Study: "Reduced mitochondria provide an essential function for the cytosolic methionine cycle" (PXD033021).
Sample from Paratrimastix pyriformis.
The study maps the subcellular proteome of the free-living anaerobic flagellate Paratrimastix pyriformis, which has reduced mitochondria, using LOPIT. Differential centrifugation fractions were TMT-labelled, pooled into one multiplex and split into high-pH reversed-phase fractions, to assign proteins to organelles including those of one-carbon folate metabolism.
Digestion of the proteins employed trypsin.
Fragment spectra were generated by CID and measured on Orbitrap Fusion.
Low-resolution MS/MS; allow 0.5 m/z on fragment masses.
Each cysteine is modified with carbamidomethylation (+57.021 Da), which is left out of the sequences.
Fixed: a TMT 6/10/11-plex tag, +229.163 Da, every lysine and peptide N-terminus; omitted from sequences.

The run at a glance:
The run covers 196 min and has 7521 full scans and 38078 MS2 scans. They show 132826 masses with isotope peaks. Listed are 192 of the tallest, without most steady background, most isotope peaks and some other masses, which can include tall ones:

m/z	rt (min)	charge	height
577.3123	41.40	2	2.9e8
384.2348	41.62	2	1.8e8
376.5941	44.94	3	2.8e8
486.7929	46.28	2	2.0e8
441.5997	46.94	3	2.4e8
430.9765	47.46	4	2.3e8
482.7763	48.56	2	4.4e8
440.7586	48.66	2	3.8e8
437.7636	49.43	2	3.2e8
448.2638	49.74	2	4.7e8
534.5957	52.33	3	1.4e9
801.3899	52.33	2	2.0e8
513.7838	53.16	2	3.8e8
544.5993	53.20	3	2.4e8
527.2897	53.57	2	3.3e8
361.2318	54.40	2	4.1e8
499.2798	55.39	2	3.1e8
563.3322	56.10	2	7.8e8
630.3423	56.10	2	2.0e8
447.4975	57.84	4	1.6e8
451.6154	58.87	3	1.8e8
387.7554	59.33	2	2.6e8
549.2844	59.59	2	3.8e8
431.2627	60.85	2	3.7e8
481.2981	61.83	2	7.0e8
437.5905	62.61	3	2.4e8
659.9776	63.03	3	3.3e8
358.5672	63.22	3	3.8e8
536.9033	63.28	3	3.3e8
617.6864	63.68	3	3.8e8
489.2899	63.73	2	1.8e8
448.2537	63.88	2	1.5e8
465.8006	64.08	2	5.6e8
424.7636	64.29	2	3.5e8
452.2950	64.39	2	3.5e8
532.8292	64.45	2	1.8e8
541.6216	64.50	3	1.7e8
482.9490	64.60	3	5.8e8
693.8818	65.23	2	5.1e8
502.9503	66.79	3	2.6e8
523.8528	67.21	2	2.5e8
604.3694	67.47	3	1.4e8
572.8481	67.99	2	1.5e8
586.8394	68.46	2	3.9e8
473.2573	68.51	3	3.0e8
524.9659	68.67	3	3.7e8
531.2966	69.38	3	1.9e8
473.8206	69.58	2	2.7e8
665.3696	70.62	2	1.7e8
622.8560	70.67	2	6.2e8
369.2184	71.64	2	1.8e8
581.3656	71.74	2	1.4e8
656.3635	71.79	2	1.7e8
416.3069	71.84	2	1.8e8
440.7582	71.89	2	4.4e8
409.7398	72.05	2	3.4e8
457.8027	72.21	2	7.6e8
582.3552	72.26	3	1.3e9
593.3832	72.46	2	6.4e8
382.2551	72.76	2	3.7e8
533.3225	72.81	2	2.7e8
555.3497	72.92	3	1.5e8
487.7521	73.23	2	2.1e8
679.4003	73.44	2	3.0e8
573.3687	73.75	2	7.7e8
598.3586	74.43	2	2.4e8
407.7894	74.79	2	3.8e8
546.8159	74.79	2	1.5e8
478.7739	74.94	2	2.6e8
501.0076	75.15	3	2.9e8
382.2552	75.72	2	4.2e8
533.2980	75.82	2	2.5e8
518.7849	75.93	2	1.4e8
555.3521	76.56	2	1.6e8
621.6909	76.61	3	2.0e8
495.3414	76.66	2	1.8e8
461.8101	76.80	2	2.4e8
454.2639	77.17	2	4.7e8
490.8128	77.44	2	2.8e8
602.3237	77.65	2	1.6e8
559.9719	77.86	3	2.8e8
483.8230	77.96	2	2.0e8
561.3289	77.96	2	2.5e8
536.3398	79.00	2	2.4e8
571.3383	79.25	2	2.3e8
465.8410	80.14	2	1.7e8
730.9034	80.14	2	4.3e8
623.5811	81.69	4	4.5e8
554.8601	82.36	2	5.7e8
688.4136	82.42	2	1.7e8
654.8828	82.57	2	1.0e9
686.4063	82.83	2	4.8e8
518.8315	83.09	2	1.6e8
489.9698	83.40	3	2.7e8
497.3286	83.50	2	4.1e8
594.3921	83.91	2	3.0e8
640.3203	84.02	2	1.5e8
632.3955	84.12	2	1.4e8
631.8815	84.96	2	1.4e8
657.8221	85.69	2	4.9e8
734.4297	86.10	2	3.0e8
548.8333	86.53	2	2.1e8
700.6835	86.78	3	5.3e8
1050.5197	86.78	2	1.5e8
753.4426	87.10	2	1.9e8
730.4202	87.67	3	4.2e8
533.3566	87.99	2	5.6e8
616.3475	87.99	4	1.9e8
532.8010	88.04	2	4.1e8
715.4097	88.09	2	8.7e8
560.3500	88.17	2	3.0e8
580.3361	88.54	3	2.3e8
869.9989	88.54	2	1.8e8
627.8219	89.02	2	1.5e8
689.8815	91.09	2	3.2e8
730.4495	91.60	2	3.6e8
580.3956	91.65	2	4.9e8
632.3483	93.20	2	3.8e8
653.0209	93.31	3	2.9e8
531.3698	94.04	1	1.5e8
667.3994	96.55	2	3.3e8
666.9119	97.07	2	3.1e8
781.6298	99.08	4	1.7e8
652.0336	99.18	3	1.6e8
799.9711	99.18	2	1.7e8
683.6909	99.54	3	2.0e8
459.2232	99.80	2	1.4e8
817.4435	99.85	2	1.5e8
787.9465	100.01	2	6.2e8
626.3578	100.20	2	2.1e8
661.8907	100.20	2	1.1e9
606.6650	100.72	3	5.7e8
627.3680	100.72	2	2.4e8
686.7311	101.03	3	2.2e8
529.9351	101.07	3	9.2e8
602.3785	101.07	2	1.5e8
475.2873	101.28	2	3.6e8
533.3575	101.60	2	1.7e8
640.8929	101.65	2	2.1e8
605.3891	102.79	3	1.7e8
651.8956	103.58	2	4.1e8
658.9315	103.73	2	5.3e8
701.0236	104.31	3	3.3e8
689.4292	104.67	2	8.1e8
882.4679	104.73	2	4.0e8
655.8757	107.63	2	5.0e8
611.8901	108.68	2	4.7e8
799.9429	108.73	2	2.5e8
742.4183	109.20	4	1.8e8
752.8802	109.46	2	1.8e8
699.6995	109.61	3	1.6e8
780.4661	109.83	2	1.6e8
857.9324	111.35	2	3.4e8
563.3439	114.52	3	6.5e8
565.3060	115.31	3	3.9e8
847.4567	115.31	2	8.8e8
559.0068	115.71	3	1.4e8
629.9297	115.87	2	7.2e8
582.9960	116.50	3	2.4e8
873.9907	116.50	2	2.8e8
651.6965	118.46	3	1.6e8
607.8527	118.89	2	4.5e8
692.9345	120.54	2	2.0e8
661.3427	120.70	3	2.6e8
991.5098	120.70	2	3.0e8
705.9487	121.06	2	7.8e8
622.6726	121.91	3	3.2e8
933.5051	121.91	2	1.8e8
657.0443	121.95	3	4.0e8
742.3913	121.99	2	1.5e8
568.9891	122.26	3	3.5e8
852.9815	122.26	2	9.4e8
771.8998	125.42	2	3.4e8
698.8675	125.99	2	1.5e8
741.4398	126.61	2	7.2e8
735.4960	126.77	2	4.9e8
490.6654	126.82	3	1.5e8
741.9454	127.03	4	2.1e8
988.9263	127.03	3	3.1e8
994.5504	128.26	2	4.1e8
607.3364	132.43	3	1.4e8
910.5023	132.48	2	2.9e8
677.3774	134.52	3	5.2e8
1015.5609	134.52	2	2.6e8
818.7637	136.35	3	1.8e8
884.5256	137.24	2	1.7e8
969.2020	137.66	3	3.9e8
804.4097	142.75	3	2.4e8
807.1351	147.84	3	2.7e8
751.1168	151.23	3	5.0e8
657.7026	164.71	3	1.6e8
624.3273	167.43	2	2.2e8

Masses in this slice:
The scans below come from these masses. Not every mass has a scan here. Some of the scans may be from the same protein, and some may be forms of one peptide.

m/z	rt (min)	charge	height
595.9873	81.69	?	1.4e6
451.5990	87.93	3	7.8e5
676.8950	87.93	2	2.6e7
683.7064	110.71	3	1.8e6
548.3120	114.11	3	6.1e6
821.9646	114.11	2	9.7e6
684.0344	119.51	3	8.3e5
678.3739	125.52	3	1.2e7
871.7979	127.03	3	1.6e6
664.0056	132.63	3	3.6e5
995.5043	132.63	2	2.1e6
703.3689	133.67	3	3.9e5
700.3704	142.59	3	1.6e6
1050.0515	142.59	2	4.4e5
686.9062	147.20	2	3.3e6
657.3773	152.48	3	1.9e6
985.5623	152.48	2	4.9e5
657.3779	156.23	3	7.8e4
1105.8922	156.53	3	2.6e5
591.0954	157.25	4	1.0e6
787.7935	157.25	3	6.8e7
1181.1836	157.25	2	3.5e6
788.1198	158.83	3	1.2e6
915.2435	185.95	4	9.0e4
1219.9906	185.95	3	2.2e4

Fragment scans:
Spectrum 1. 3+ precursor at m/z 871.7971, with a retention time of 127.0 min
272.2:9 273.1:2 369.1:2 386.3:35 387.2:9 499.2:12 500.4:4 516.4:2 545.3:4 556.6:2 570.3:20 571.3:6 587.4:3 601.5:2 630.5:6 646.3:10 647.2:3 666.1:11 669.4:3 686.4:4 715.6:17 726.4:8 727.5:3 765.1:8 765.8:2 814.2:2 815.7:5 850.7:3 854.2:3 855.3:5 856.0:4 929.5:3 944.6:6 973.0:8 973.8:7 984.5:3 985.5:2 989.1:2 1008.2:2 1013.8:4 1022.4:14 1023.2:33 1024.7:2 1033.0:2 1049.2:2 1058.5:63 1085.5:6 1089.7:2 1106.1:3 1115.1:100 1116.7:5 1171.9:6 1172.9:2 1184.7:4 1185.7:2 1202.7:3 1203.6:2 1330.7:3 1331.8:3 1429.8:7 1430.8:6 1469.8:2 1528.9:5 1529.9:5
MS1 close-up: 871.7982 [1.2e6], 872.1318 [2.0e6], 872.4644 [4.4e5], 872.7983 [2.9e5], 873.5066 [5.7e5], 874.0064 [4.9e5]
Proposed sequence: TITTPGECIGAVVTEEGVAINPR
Match probability: 0.99
Source protein: Citrate lyase alpha chain (PAPYR_9652, A0ABQ8U7X2)
Identified fragments:
272.2,y2
386.3,y3
499.2,y4
570.3,y5
669.4,y6
726.4,y7
855.3,y8
545.3,b3
646.3,b4
929.5,b7
1202.7,b9
1330.7,b11
666.1,b11^2
1429.8,b12
715.6,b12^2
1528.9,b13
765.1,b13^2
815.7,b14^2
944.6,b16^2
973.0,b17^2
1022.4,b18^2
1058.5,b19^2
369.1,y3-NH3
387.2,y3 M+1
500.4,y4 M+1
571.3,y5 M+1
647.2,b4 M+1
727.5,y7 M+1
1203.6,b9 M+1
1331.8,b11 M+1
1430.8,b12 M+1
1529.9,b13 M+1

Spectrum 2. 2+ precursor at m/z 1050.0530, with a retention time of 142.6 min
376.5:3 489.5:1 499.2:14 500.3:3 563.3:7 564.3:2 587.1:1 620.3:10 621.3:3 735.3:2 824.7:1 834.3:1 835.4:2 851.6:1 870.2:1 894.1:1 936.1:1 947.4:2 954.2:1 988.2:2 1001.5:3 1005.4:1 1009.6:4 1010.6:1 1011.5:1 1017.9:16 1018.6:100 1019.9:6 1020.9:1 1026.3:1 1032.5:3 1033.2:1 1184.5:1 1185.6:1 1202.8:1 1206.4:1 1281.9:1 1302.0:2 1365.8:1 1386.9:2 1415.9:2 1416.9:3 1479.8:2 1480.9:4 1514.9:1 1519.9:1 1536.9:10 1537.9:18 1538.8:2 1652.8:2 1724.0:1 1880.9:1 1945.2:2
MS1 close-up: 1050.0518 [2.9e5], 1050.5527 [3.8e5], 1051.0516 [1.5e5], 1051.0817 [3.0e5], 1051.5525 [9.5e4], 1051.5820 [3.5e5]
Proposed sequence: M[Oxidation]AN[Deamidated]GGTTCILVDMLK
Match probability: 0.85
Source protein: Citrate lyase alpha chain (PAPYR_9652, A0ABQ8U7X2)
Identified fragments:
376.5,y1
1536.9,y12
563.3,b3
620.3,b4 or y3
564.3,b3 M+1

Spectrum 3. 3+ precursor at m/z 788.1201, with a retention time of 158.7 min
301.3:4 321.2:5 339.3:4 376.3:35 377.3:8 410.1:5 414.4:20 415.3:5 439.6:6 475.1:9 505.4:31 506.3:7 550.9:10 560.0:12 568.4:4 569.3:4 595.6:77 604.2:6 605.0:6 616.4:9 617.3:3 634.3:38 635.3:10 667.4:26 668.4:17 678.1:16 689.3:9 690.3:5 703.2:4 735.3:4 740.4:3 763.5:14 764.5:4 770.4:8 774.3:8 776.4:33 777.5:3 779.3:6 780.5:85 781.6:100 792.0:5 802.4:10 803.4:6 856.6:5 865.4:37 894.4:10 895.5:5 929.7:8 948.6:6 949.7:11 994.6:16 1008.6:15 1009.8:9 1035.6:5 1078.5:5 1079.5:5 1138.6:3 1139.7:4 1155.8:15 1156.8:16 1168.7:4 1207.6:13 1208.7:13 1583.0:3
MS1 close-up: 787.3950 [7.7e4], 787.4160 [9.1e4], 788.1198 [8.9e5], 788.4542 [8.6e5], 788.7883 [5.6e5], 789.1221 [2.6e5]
Proposed sequence: ALPGVIPASTAFNLFEQ[Deamidated]K
Match probability: 0.99
Source protein: Citrate lyase alpha chain (PAPYR_9652, A0ABQ8U7X2)
Identified fragments:
376.3,y1
505.4,y2
634.3,y3
781.6,y4
894.4,y5
1008.6,y6
1155.8,y7
1583.0,y12
301.3,b1
414.4,b2
568.4,b4
667.4,b5
780.5,b6
948.6,b8
475.1,b8^2
1035.6,b9
1207.6,b11
678.1,b12^2
865.4,b15^2
929.7,b16^2
616.4,y3-H2O
763.5,y4-H2O
1138.6,y7-NH3
1208.7,y8-H2O
560.0,b10-H2O^2
595.6,b11-H2O^2
377.3,y1 M+1
415.3,b2 M+1
506.3,y2 M+1
635.3,y3 M+1
895.5,y5 M+1
1009.8,y6 M+1

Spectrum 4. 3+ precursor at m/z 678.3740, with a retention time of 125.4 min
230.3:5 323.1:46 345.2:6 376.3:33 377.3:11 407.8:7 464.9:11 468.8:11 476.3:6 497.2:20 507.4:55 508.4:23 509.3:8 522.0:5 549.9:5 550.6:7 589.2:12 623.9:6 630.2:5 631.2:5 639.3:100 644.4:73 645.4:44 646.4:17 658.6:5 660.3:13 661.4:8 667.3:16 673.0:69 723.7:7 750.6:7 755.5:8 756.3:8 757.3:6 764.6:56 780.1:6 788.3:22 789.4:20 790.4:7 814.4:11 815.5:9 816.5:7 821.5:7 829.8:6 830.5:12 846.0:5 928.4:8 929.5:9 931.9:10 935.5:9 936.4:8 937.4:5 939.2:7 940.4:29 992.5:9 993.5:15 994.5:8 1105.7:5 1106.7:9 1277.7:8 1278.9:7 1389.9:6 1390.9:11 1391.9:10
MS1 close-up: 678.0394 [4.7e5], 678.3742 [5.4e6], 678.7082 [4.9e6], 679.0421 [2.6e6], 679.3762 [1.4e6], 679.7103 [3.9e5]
Proposed sequence: DMLAQFGLNGIHMK
Match probability: 0.99
Source protein: Citrate lyase alpha chain (PAPYR_9652, A0ABQ8U7X2)
Identified fragments:
376.3,y1
507.4,y2
644.4,y3
323.1,y3^2
814.4,y5
407.8,y5^2
928.4,y6
464.9,y6^2
549.9,y8^2
345.2,b1
589.2,b3
660.3,b4
788.3,b5
935.5,b6
992.5,b7
497.2,b7^2
1105.7,b8
639.3,b10^2
829.8,b13^2
377.3,y1 M+1
508.4,y2 M+1

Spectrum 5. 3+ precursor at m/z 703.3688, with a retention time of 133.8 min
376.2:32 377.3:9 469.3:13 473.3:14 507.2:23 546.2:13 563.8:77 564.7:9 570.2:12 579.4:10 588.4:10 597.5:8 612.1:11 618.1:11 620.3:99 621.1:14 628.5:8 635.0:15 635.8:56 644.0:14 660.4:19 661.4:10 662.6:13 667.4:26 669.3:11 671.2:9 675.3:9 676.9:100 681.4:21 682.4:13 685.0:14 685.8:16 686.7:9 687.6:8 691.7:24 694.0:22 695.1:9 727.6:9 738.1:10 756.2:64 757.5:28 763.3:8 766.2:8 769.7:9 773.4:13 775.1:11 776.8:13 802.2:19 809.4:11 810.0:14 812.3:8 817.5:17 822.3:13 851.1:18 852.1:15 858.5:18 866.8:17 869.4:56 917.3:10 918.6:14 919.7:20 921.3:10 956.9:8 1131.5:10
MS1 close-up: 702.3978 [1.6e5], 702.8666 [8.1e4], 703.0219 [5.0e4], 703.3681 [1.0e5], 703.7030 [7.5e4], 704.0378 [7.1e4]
Proposed sequence: LTTDPQQLLIGEYCAR[Deamidated]
Match probability: 0.40
Source protein: Citrate lyase alpha chain (PAPYR_9652, A0ABQ8U7X2), if the peptide is right
Identified fragments:
570.2,y4
756.2,y6
869.4,y7
660.4,b4
757.5,b5
563.8,b8^2
620.3,b9^2
661.4,b4 M+1

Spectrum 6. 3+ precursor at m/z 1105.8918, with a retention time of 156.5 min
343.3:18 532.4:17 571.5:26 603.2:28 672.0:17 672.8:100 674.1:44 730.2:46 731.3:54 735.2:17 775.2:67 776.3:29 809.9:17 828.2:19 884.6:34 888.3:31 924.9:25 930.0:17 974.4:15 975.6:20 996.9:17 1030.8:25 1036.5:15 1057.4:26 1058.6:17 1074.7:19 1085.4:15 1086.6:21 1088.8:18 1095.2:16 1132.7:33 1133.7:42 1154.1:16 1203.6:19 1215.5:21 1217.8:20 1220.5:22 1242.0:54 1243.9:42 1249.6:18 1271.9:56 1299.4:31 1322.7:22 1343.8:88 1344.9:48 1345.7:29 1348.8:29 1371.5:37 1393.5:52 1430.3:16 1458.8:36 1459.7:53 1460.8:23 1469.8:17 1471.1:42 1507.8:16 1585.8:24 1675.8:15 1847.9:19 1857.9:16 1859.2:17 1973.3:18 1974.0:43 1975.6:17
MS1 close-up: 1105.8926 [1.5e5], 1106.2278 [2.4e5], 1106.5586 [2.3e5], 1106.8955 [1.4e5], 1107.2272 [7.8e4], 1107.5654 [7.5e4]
Proposed sequence: ITTGQ[Deamidated]PSNLVEVDCLDPNPFITAAEVER
Match probability: 0.40
Alternatives: ITTGQPSNLVEVDCLDPN[Deamidated]PFITAAEVER (confidence 0.20); ITTGQPSN[Deamidated]LVEVDCLDPNPFITAAEVER (confidence 0.15)
The peaks do not settle the modification site.
Source protein: Citrate lyase alpha chain (PAPYR_9652, A0ABQ8U7X2), if the peptide is right
Identified fragments (first sequence):
532.4,y4
603.2,y5
775.2,y7
888.3,y8
1132.7,y10
1343.8,y12
1458.8,y13
343.3,b1
731.3,b5
828.2,b6
1469.8,b12
1857.9,b15
776.3,y7 M+1
1344.9,y12 M+1

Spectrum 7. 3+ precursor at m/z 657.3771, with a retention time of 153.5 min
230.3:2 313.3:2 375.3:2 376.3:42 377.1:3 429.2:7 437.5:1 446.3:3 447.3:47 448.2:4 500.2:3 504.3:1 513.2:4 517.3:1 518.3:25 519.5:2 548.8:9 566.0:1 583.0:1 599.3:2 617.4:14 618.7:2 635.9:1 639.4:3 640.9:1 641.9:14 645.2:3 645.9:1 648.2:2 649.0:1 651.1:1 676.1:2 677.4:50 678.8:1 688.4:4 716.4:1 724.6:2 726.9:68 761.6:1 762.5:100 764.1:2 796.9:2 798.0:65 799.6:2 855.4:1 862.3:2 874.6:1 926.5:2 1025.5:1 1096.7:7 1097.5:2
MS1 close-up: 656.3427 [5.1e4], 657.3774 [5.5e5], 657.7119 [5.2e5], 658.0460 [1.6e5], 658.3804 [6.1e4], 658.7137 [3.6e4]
Proposed sequence: VTYDFAVAWAVAAK
Match probability: 0.99
Source protein: Citrate lyase alpha chain (PAPYR_9652, A0ABQ8U7X2)
Identified fragments:
376.3,y1
447.3,y2
518.3,y3
617.4,y4
688.4,y5
1025.5,b7
513.2,b7^2
1096.7,b8
548.8,b8^2
641.9,b9^2
677.4,b10^2
726.9,b11^2
762.5,b12^2
798.0,b13^2
429.2,y2-H2O
500.2,y3-H2O
448.2,y2 M+1
519.5,y3 M+1
1097.5,b8 M+1

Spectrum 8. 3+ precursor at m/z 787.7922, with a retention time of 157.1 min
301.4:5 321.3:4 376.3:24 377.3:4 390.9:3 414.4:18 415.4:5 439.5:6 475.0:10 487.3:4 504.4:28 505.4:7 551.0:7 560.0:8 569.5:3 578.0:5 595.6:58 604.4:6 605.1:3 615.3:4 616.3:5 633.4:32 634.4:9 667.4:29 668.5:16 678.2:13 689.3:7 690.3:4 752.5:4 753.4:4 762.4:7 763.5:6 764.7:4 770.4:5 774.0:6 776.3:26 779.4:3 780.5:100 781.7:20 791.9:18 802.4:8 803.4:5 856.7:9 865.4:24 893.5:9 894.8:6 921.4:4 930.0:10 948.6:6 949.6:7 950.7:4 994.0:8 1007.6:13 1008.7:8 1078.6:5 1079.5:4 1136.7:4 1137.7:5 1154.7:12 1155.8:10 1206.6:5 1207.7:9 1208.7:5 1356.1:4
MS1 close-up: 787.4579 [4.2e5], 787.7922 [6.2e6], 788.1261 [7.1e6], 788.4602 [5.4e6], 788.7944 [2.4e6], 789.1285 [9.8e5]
Against scan 3, the neutral mass is about 0.98 Da lighter. Shared peaks include that scan's b5, b8, b8^2, b11, b12^2, b15^2, b16^2 and y1.
Proposed sequence: ALPGVIPASTAFNLFEQK
Match probability: 0.99
Source protein: Citrate lyase alpha chain (PAPYR_9652, A0ABQ8U7X2)
Identified fragments:
376.3,y1
504.4,y2
633.4,y3
893.5,y5
1007.6,y6
1154.7,y7
578.0,y7^2
301.4,b1
414.4,b2
667.4,b5
948.6,b8
475.0,b8^2
1136.7,b10
1207.7,b11
678.2,b12^2
865.4,b15^2
930.0,b16^2
487.3,y2-NH3
616.3,y3-NH3
1137.7,y7-NH3
595.6,b11-H2O^2
780.5,b6 or y4
791.9,y12^2 or b14^2
377.3,y1 M+1
415.4,b2 M+1
505.4,y2 M+1
634.4,y3 M+1
668.5,b5 M+1
1008.7,y6 M+1
1155.8,y7 M+1

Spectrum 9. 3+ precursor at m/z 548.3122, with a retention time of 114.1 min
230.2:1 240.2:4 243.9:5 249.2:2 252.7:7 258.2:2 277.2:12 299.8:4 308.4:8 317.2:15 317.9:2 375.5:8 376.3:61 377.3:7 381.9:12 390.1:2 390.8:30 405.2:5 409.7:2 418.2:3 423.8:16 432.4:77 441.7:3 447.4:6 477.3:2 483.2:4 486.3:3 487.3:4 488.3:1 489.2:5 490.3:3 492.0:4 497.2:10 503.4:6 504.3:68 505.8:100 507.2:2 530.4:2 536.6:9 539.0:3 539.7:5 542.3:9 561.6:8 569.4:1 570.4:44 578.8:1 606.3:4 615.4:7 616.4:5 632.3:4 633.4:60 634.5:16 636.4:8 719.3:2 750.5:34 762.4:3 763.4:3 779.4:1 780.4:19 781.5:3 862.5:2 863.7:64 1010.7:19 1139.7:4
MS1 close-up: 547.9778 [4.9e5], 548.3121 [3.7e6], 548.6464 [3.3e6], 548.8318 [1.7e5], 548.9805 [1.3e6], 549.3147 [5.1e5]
Relative to scan 8, the neutral mass is about 718.44 Da lighter. Recurring here: that scan's y1 and y3. Moved by the same mass, divided by the ion's charge: scan 8's b10 to 418.2 (b2 here), b11 to 489.2 (b3 here), b15^2 to 505.8 (b7^2 here), b16^2 to 570.4 (b8^2 here).
Proposed sequence: STAFNLFEQK
Match probability: 0.99
Source protein: Citrate lyase alpha chain (PAPYR_9652, A0ABQ8U7X2)
Identified fragments:
376.3,y1
252.7,y2^2
633.4,y3
780.4,y4
390.8,y4^2
447.4,y5^2
317.2,b1
418.2,b2
489.2,b3
636.4,b4
750.5,b5
863.7,b6
432.4,b6^2
1010.7,b7
505.8,b7^2
1139.7,b8
570.4,b8^2
486.3,y2-H2O
487.3,y2-NH3
615.4,y3-H2O
762.4,y4-H2O
561.6,b8-H2O^2
504.3,y2 or y6^2
542.3,precursor-H2O^3
377.3,y1 M+1
488.3,y2-NH3 M+1
781.5,y4 M+1

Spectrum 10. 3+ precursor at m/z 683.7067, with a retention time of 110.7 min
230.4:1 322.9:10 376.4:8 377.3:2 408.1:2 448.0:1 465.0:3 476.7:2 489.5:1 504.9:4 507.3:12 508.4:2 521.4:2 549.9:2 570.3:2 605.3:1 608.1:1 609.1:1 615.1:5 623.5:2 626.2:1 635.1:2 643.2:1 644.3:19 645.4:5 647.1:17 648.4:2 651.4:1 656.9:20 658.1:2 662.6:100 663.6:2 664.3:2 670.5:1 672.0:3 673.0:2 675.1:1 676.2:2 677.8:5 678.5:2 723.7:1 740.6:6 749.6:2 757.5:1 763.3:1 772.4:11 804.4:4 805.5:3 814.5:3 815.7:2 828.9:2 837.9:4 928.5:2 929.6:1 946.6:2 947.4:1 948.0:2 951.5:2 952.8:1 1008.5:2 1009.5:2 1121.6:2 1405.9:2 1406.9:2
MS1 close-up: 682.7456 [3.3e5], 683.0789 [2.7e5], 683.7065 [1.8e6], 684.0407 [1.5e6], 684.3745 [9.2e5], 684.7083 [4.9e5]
Relative to scan 4, this peptide measures about 16.00 Da heavier. Shared peaks include scan 4's y1, y2, y3, y3^2, y5, y6 and y6^2. Moved by the same mass, divided by the ion's charge: that scan's b5 to 804.4, b7 to 1008.5, b7^2 to 504.9, b8 to 1121.6, b10^2 to 647.1.
Proposed sequence: DM[Oxidation]LAQFGLNGIHMK
Match probability: 0.99
Source protein: Citrate lyase alpha chain (PAPYR_9652, A0ABQ8U7X2)
Identified fragments:
376.4,y1
507.3,y2
644.3,y3
322.9,y3^2
814.5,y5
928.5,y6
465.0,y6^2
804.4,b5
1008.5,b7
504.9,b7^2
1121.6,b8
647.1,b10^2
1405.9,b11
772.4,b12^2
837.9,b13^2
677.8,precursor-H2O^3
377.3,y1 M+1
508.4,y2 M+1
645.4,y3 M+1
929.6,y6 M+1
1009.5,b7 M+1
1406.9,b11 M+1

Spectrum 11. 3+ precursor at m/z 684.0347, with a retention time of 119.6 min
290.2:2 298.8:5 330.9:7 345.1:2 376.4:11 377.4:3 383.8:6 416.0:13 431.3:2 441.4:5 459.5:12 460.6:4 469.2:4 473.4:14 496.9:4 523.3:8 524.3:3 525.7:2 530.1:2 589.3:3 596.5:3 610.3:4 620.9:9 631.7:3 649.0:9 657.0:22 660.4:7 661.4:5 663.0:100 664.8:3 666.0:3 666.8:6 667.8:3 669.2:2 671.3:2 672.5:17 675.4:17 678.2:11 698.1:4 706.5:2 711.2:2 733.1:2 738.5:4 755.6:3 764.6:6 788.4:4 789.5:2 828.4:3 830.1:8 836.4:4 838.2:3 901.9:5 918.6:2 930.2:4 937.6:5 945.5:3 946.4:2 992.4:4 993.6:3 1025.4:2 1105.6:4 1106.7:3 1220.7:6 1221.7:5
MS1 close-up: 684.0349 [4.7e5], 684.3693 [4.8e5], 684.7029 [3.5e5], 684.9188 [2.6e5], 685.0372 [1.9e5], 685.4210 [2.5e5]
Compared with scan 4, this peptide measures about 16.98 Da heavier. Shared peaks include scan 4's b3, b5, b7, b7^2, b8 and y1. Shifted by that mass, divided by the ion's charge: that scan's y5^2 to 416.0, y6 to 945.5, y6^2 to 473.4.
Proposed sequence: DMLAQFGLN[Deamidated]GIHM[Oxidation]K
Match probability: 0.98
Source protein: Citrate lyase alpha chain (PAPYR_9652, A0ABQ8U7X2)
Identified fragments:
376.4,y1
523.3,y2
416.0,y5^2
945.5,y6
473.4,y6^2
589.3,b3
788.4,b5
992.4,b7
496.9,b7^2
1105.6,b8
1220.7,b9
764.6,b12^2
678.2,precursor-H2O^3
377.4,y1 M+1
524.3,y2 M+1
789.5,b5 M+1
993.6,b7 M+1
1221.7,b9 M+1

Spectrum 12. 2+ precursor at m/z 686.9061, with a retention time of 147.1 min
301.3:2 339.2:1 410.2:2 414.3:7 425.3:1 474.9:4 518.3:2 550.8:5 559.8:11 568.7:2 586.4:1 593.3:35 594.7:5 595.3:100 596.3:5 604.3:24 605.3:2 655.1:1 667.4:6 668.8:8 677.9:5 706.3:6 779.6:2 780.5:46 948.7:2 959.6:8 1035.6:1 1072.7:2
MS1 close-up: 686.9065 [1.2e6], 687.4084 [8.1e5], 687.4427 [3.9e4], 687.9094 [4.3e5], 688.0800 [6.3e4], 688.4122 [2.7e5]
Relative to scan 8, the neutral mass is about 988.56 Da lighter. Recurring here: that scan's b1, b2, b5 and b8.
Proposed sequence: ALPGVIPASTAF
Match probability: 0.99
Source protein: Citrate lyase alpha chain (PAPYR_9652, A0ABQ8U7X2)
Identified fragments:
425.3,y4
593.3,y6
706.3,y7
959.6,y10
301.3,b1
414.3,b2
667.4,b5
780.5,b6
948.7,b8
1035.6,b9
677.9,precursor-H2O^2

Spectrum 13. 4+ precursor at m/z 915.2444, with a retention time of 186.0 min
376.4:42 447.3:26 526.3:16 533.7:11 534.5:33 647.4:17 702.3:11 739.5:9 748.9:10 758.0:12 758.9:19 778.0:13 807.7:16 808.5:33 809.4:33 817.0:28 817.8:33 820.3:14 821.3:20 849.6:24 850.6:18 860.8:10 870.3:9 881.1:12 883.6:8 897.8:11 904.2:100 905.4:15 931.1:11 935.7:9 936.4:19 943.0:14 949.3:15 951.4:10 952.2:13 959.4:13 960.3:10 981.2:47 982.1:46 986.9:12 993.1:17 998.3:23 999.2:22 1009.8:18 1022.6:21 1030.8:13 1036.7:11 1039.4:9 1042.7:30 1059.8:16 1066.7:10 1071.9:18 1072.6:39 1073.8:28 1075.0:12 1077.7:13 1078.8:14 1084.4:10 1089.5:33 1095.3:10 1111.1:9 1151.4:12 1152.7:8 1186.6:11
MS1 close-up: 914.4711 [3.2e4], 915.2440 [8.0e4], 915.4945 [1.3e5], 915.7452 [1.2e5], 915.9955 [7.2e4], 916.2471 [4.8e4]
Proposed sequence: LM[Oxidation]DALGLLTNDLVFQAGSGGTSLTSMTALSAK
Match probability: 0.90
Source protein: Citrate lyase alpha chain (PAPYR_9652, A0ABQ8U7X2)
Identified fragments:
376.4,y1
447.3,y2
534.5,y3
647.4,y4
849.6,y16^2
949.3,y18^2
1022.6,y19^2
959.4,b7
981.2,b16^2
1009.8,b17^2

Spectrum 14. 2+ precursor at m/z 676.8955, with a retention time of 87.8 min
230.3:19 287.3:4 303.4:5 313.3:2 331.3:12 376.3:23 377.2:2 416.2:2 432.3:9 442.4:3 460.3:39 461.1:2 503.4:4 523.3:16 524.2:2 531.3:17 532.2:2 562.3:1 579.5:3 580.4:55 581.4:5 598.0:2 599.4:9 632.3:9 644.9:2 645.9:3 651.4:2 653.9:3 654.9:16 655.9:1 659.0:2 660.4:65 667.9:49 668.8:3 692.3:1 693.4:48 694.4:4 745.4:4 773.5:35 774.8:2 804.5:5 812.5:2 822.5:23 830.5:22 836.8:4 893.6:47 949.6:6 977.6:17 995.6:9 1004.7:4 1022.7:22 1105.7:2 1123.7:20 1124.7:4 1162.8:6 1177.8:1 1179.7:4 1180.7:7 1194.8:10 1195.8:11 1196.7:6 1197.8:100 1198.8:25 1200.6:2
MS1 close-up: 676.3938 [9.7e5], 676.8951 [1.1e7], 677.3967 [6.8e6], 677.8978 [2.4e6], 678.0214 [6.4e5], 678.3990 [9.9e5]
Proposed sequence: TEAELGFK
Match probability: 0.99
Source protein: Citrate lyase alpha chain (PAPYR_9652, A0ABQ8U7X2)
Identified fragments:
376.3,y1
523.3,y2
580.4,y3
693.4,y4
822.5,y5
893.6,y6
1022.7,y7
331.3,b1
460.3,b2
531.3,b3
660.4,b4
773.5,b5
830.5,b6
977.6,b7
804.5,y5-H2O
1004.7,y7-H2O
442.4,b2-H2O
812.5,b6-H2O
303.4,a1
432.3,a2
503.4,a3
632.3,a4
745.4,a5
949.6,a7
667.9,precursor-H2O^2
377.2,y1 M+1
461.1,b2 M+1
524.2,y2 M+1
532.2,b3 M+1
581.4,y3 M+1
694.4,y4 M+1

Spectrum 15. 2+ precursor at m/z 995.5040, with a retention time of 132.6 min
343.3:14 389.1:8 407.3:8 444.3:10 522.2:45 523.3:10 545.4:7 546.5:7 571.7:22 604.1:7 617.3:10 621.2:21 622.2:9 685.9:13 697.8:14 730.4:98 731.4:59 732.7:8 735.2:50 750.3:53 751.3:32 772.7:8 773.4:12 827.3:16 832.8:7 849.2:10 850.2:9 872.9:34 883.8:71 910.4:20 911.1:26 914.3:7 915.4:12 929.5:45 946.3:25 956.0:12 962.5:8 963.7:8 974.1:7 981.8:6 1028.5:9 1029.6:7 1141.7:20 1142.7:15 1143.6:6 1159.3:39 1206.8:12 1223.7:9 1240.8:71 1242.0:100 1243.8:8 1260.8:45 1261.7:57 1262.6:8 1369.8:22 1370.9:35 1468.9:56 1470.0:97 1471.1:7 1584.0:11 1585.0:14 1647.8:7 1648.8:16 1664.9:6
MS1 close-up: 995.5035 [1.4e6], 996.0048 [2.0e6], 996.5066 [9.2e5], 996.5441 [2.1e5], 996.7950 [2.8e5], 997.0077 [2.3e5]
Proposed sequence: ITTGQPSNLVEVDCLD
Match probability: 0.99
Source protein: Citrate lyase alpha chain (PAPYR_9652, A0ABQ8U7X2)
Identified fragments:
407.3,y3
522.2,y4
621.2,y5
750.3,y6
849.2,y7
962.5,y8
1260.8,y11
1647.8,y15
343.3,b1
444.3,b2
545.4,b3
730.4,b5
827.3,b6
914.3,b7
1028.5,b8
1141.7,b9
1240.8,b10
1369.8,b11
1468.9,b12
1584.0,b13
389.1,y3-H2O
1223.7,b10-NH3
523.3,y4 M+1
622.2,y5 M+1
731.4,b5 M+1
751.3,y6 M+1
1029.6,b8 M+1
1142.7,b9 M+1

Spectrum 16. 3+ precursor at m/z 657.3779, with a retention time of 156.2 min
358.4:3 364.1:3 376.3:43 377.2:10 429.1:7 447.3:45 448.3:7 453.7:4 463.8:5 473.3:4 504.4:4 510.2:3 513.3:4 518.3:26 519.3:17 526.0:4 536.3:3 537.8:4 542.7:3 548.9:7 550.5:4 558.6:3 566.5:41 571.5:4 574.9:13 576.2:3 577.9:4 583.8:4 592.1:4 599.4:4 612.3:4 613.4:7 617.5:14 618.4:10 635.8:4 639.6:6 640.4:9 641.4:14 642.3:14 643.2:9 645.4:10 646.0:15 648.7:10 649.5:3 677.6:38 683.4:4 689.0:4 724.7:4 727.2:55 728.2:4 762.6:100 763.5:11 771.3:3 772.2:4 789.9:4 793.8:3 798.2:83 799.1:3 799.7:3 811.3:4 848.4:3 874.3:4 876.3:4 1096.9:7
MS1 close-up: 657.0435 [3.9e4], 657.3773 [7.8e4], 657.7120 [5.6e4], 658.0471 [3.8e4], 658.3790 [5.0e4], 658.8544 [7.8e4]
The same precursor as scan 7, but 3 min later. Shared peaks include that scan's b10^2, b11^2, b12^2, b13^2, y1, y2, y3 and y4.
Proposed sequence: VTYDFAVAWAVAAK
Match probability: 0.99
Source protein: Citrate lyase alpha chain (PAPYR_9652, A0ABQ8U7X2)
Identified fragments:
376.3,y1
447.3,y2
518.3,y3
617.5,y4
473.3,y7^2
558.6,y9^2
513.3,b7^2
642.3,b9^2
677.6,b10^2
727.2,b11^2
762.6,b12^2
798.2,b13^2
377.2,y1 M+1
448.3,y2 M+1

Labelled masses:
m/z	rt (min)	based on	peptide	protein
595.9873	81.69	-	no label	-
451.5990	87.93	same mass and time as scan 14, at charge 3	TEAELGFK	Citrate lyase alpha chain (A0ABQ8U7X2)
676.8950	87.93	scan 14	TEAELGFK	Citrate lyase alpha chain (A0ABQ8U7X2)
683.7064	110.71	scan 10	DM[Oxidation]LAQFGLNGIHMK	Citrate lyase alpha chain (A0ABQ8U7X2)
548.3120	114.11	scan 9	STAFNLFEQK	Citrate lyase alpha chain (A0ABQ8U7X2)
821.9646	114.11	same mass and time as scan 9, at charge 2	STAFNLFEQK	Citrate lyase alpha chain (A0ABQ8U7X2)
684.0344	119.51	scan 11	DMLAQFGLN[Deamidated]GIHM[Oxidation]K	Citrate lyase alpha chain (A0ABQ8U7X2)
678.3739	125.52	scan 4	DMLAQFGLNGIHMK	Citrate lyase alpha chain (A0ABQ8U7X2)
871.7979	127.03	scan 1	TITTPGECIGAVVTEEGVAINPR	Citrate lyase alpha chain (A0ABQ8U7X2)
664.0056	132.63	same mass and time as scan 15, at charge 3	ITTGQPSNLVEVDCLD	Citrate lyase alpha chain (A0ABQ8U7X2)
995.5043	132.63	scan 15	ITTGQPSNLVEVDCLD	Citrate lyase alpha chain (A0ABQ8U7X2)
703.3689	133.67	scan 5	LTTDPQQLLIGEYCAR[Deamidated] (only a guess)	Citrate lyase alpha chain (A0ABQ8U7X2), if the peptide is right
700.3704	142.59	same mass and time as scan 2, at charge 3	M[Oxidation]AN[Deamidated]GGTTCILVDMLK	Citrate lyase alpha chain (A0ABQ8U7X2)
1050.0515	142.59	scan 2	M[Oxidation]AN[Deamidated]GGTTCILVDMLK	Citrate lyase alpha chain (A0ABQ8U7X2)
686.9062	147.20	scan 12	ALPGVIPASTAF	Citrate lyase alpha chain (A0ABQ8U7X2)
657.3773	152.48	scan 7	VTYDFAVAWAVAAK	Citrate lyase alpha chain (A0ABQ8U7X2)
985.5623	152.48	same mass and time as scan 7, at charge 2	VTYDFAVAWAVAAK	Citrate lyase alpha chain (A0ABQ8U7X2)
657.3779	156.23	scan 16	VTYDFAVAWAVAAK	Citrate lyase alpha chain (A0ABQ8U7X2)
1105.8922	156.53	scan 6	ITTGQ[Deamidated]PSNLVEVDCLDPNPFITAAEVER (only a guess)	Citrate lyase alpha chain (A0ABQ8U7X2), if the peptide is right
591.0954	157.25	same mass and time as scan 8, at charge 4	ALPGVIPASTAFNLFEQK	Citrate lyase alpha chain (A0ABQ8U7X2)
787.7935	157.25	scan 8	ALPGVIPASTAFNLFEQK	Citrate lyase alpha chain (A0ABQ8U7X2)
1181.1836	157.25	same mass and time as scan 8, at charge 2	ALPGVIPASTAFNLFEQK	Citrate lyase alpha chain (A0ABQ8U7X2)
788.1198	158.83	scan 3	ALPGVIPASTAFNLFEQ[Deamidated]K	Citrate lyase alpha chain (A0ABQ8U7X2)
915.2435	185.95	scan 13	LM[Oxidation]DALGLLTNDLVFQAGSGGTSLTSMTALSAK	Citrate lyase alpha chain (A0ABQ8U7X2)
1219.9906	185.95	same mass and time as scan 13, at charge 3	LM[Oxidation]DALGLLTNDLVFQAGSGGTSLTSMTALSAK	Citrate lyase alpha chain (A0ABQ8U7X2)

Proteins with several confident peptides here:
- Scans 1, 2, 3, 4, 7, 8, 9, 10, 11, 12, 13, 14, 15 and 16: 10 peptides of Citrate lyase alpha chain (PAPYR_9652, A0ABQ8U7X2). These scans cover residues 282-313, 323-337, 449-471, 483-490, 606-621, 637-664 and 672-689 of its 1005 residues. Scans 5 and 6 may belong here too.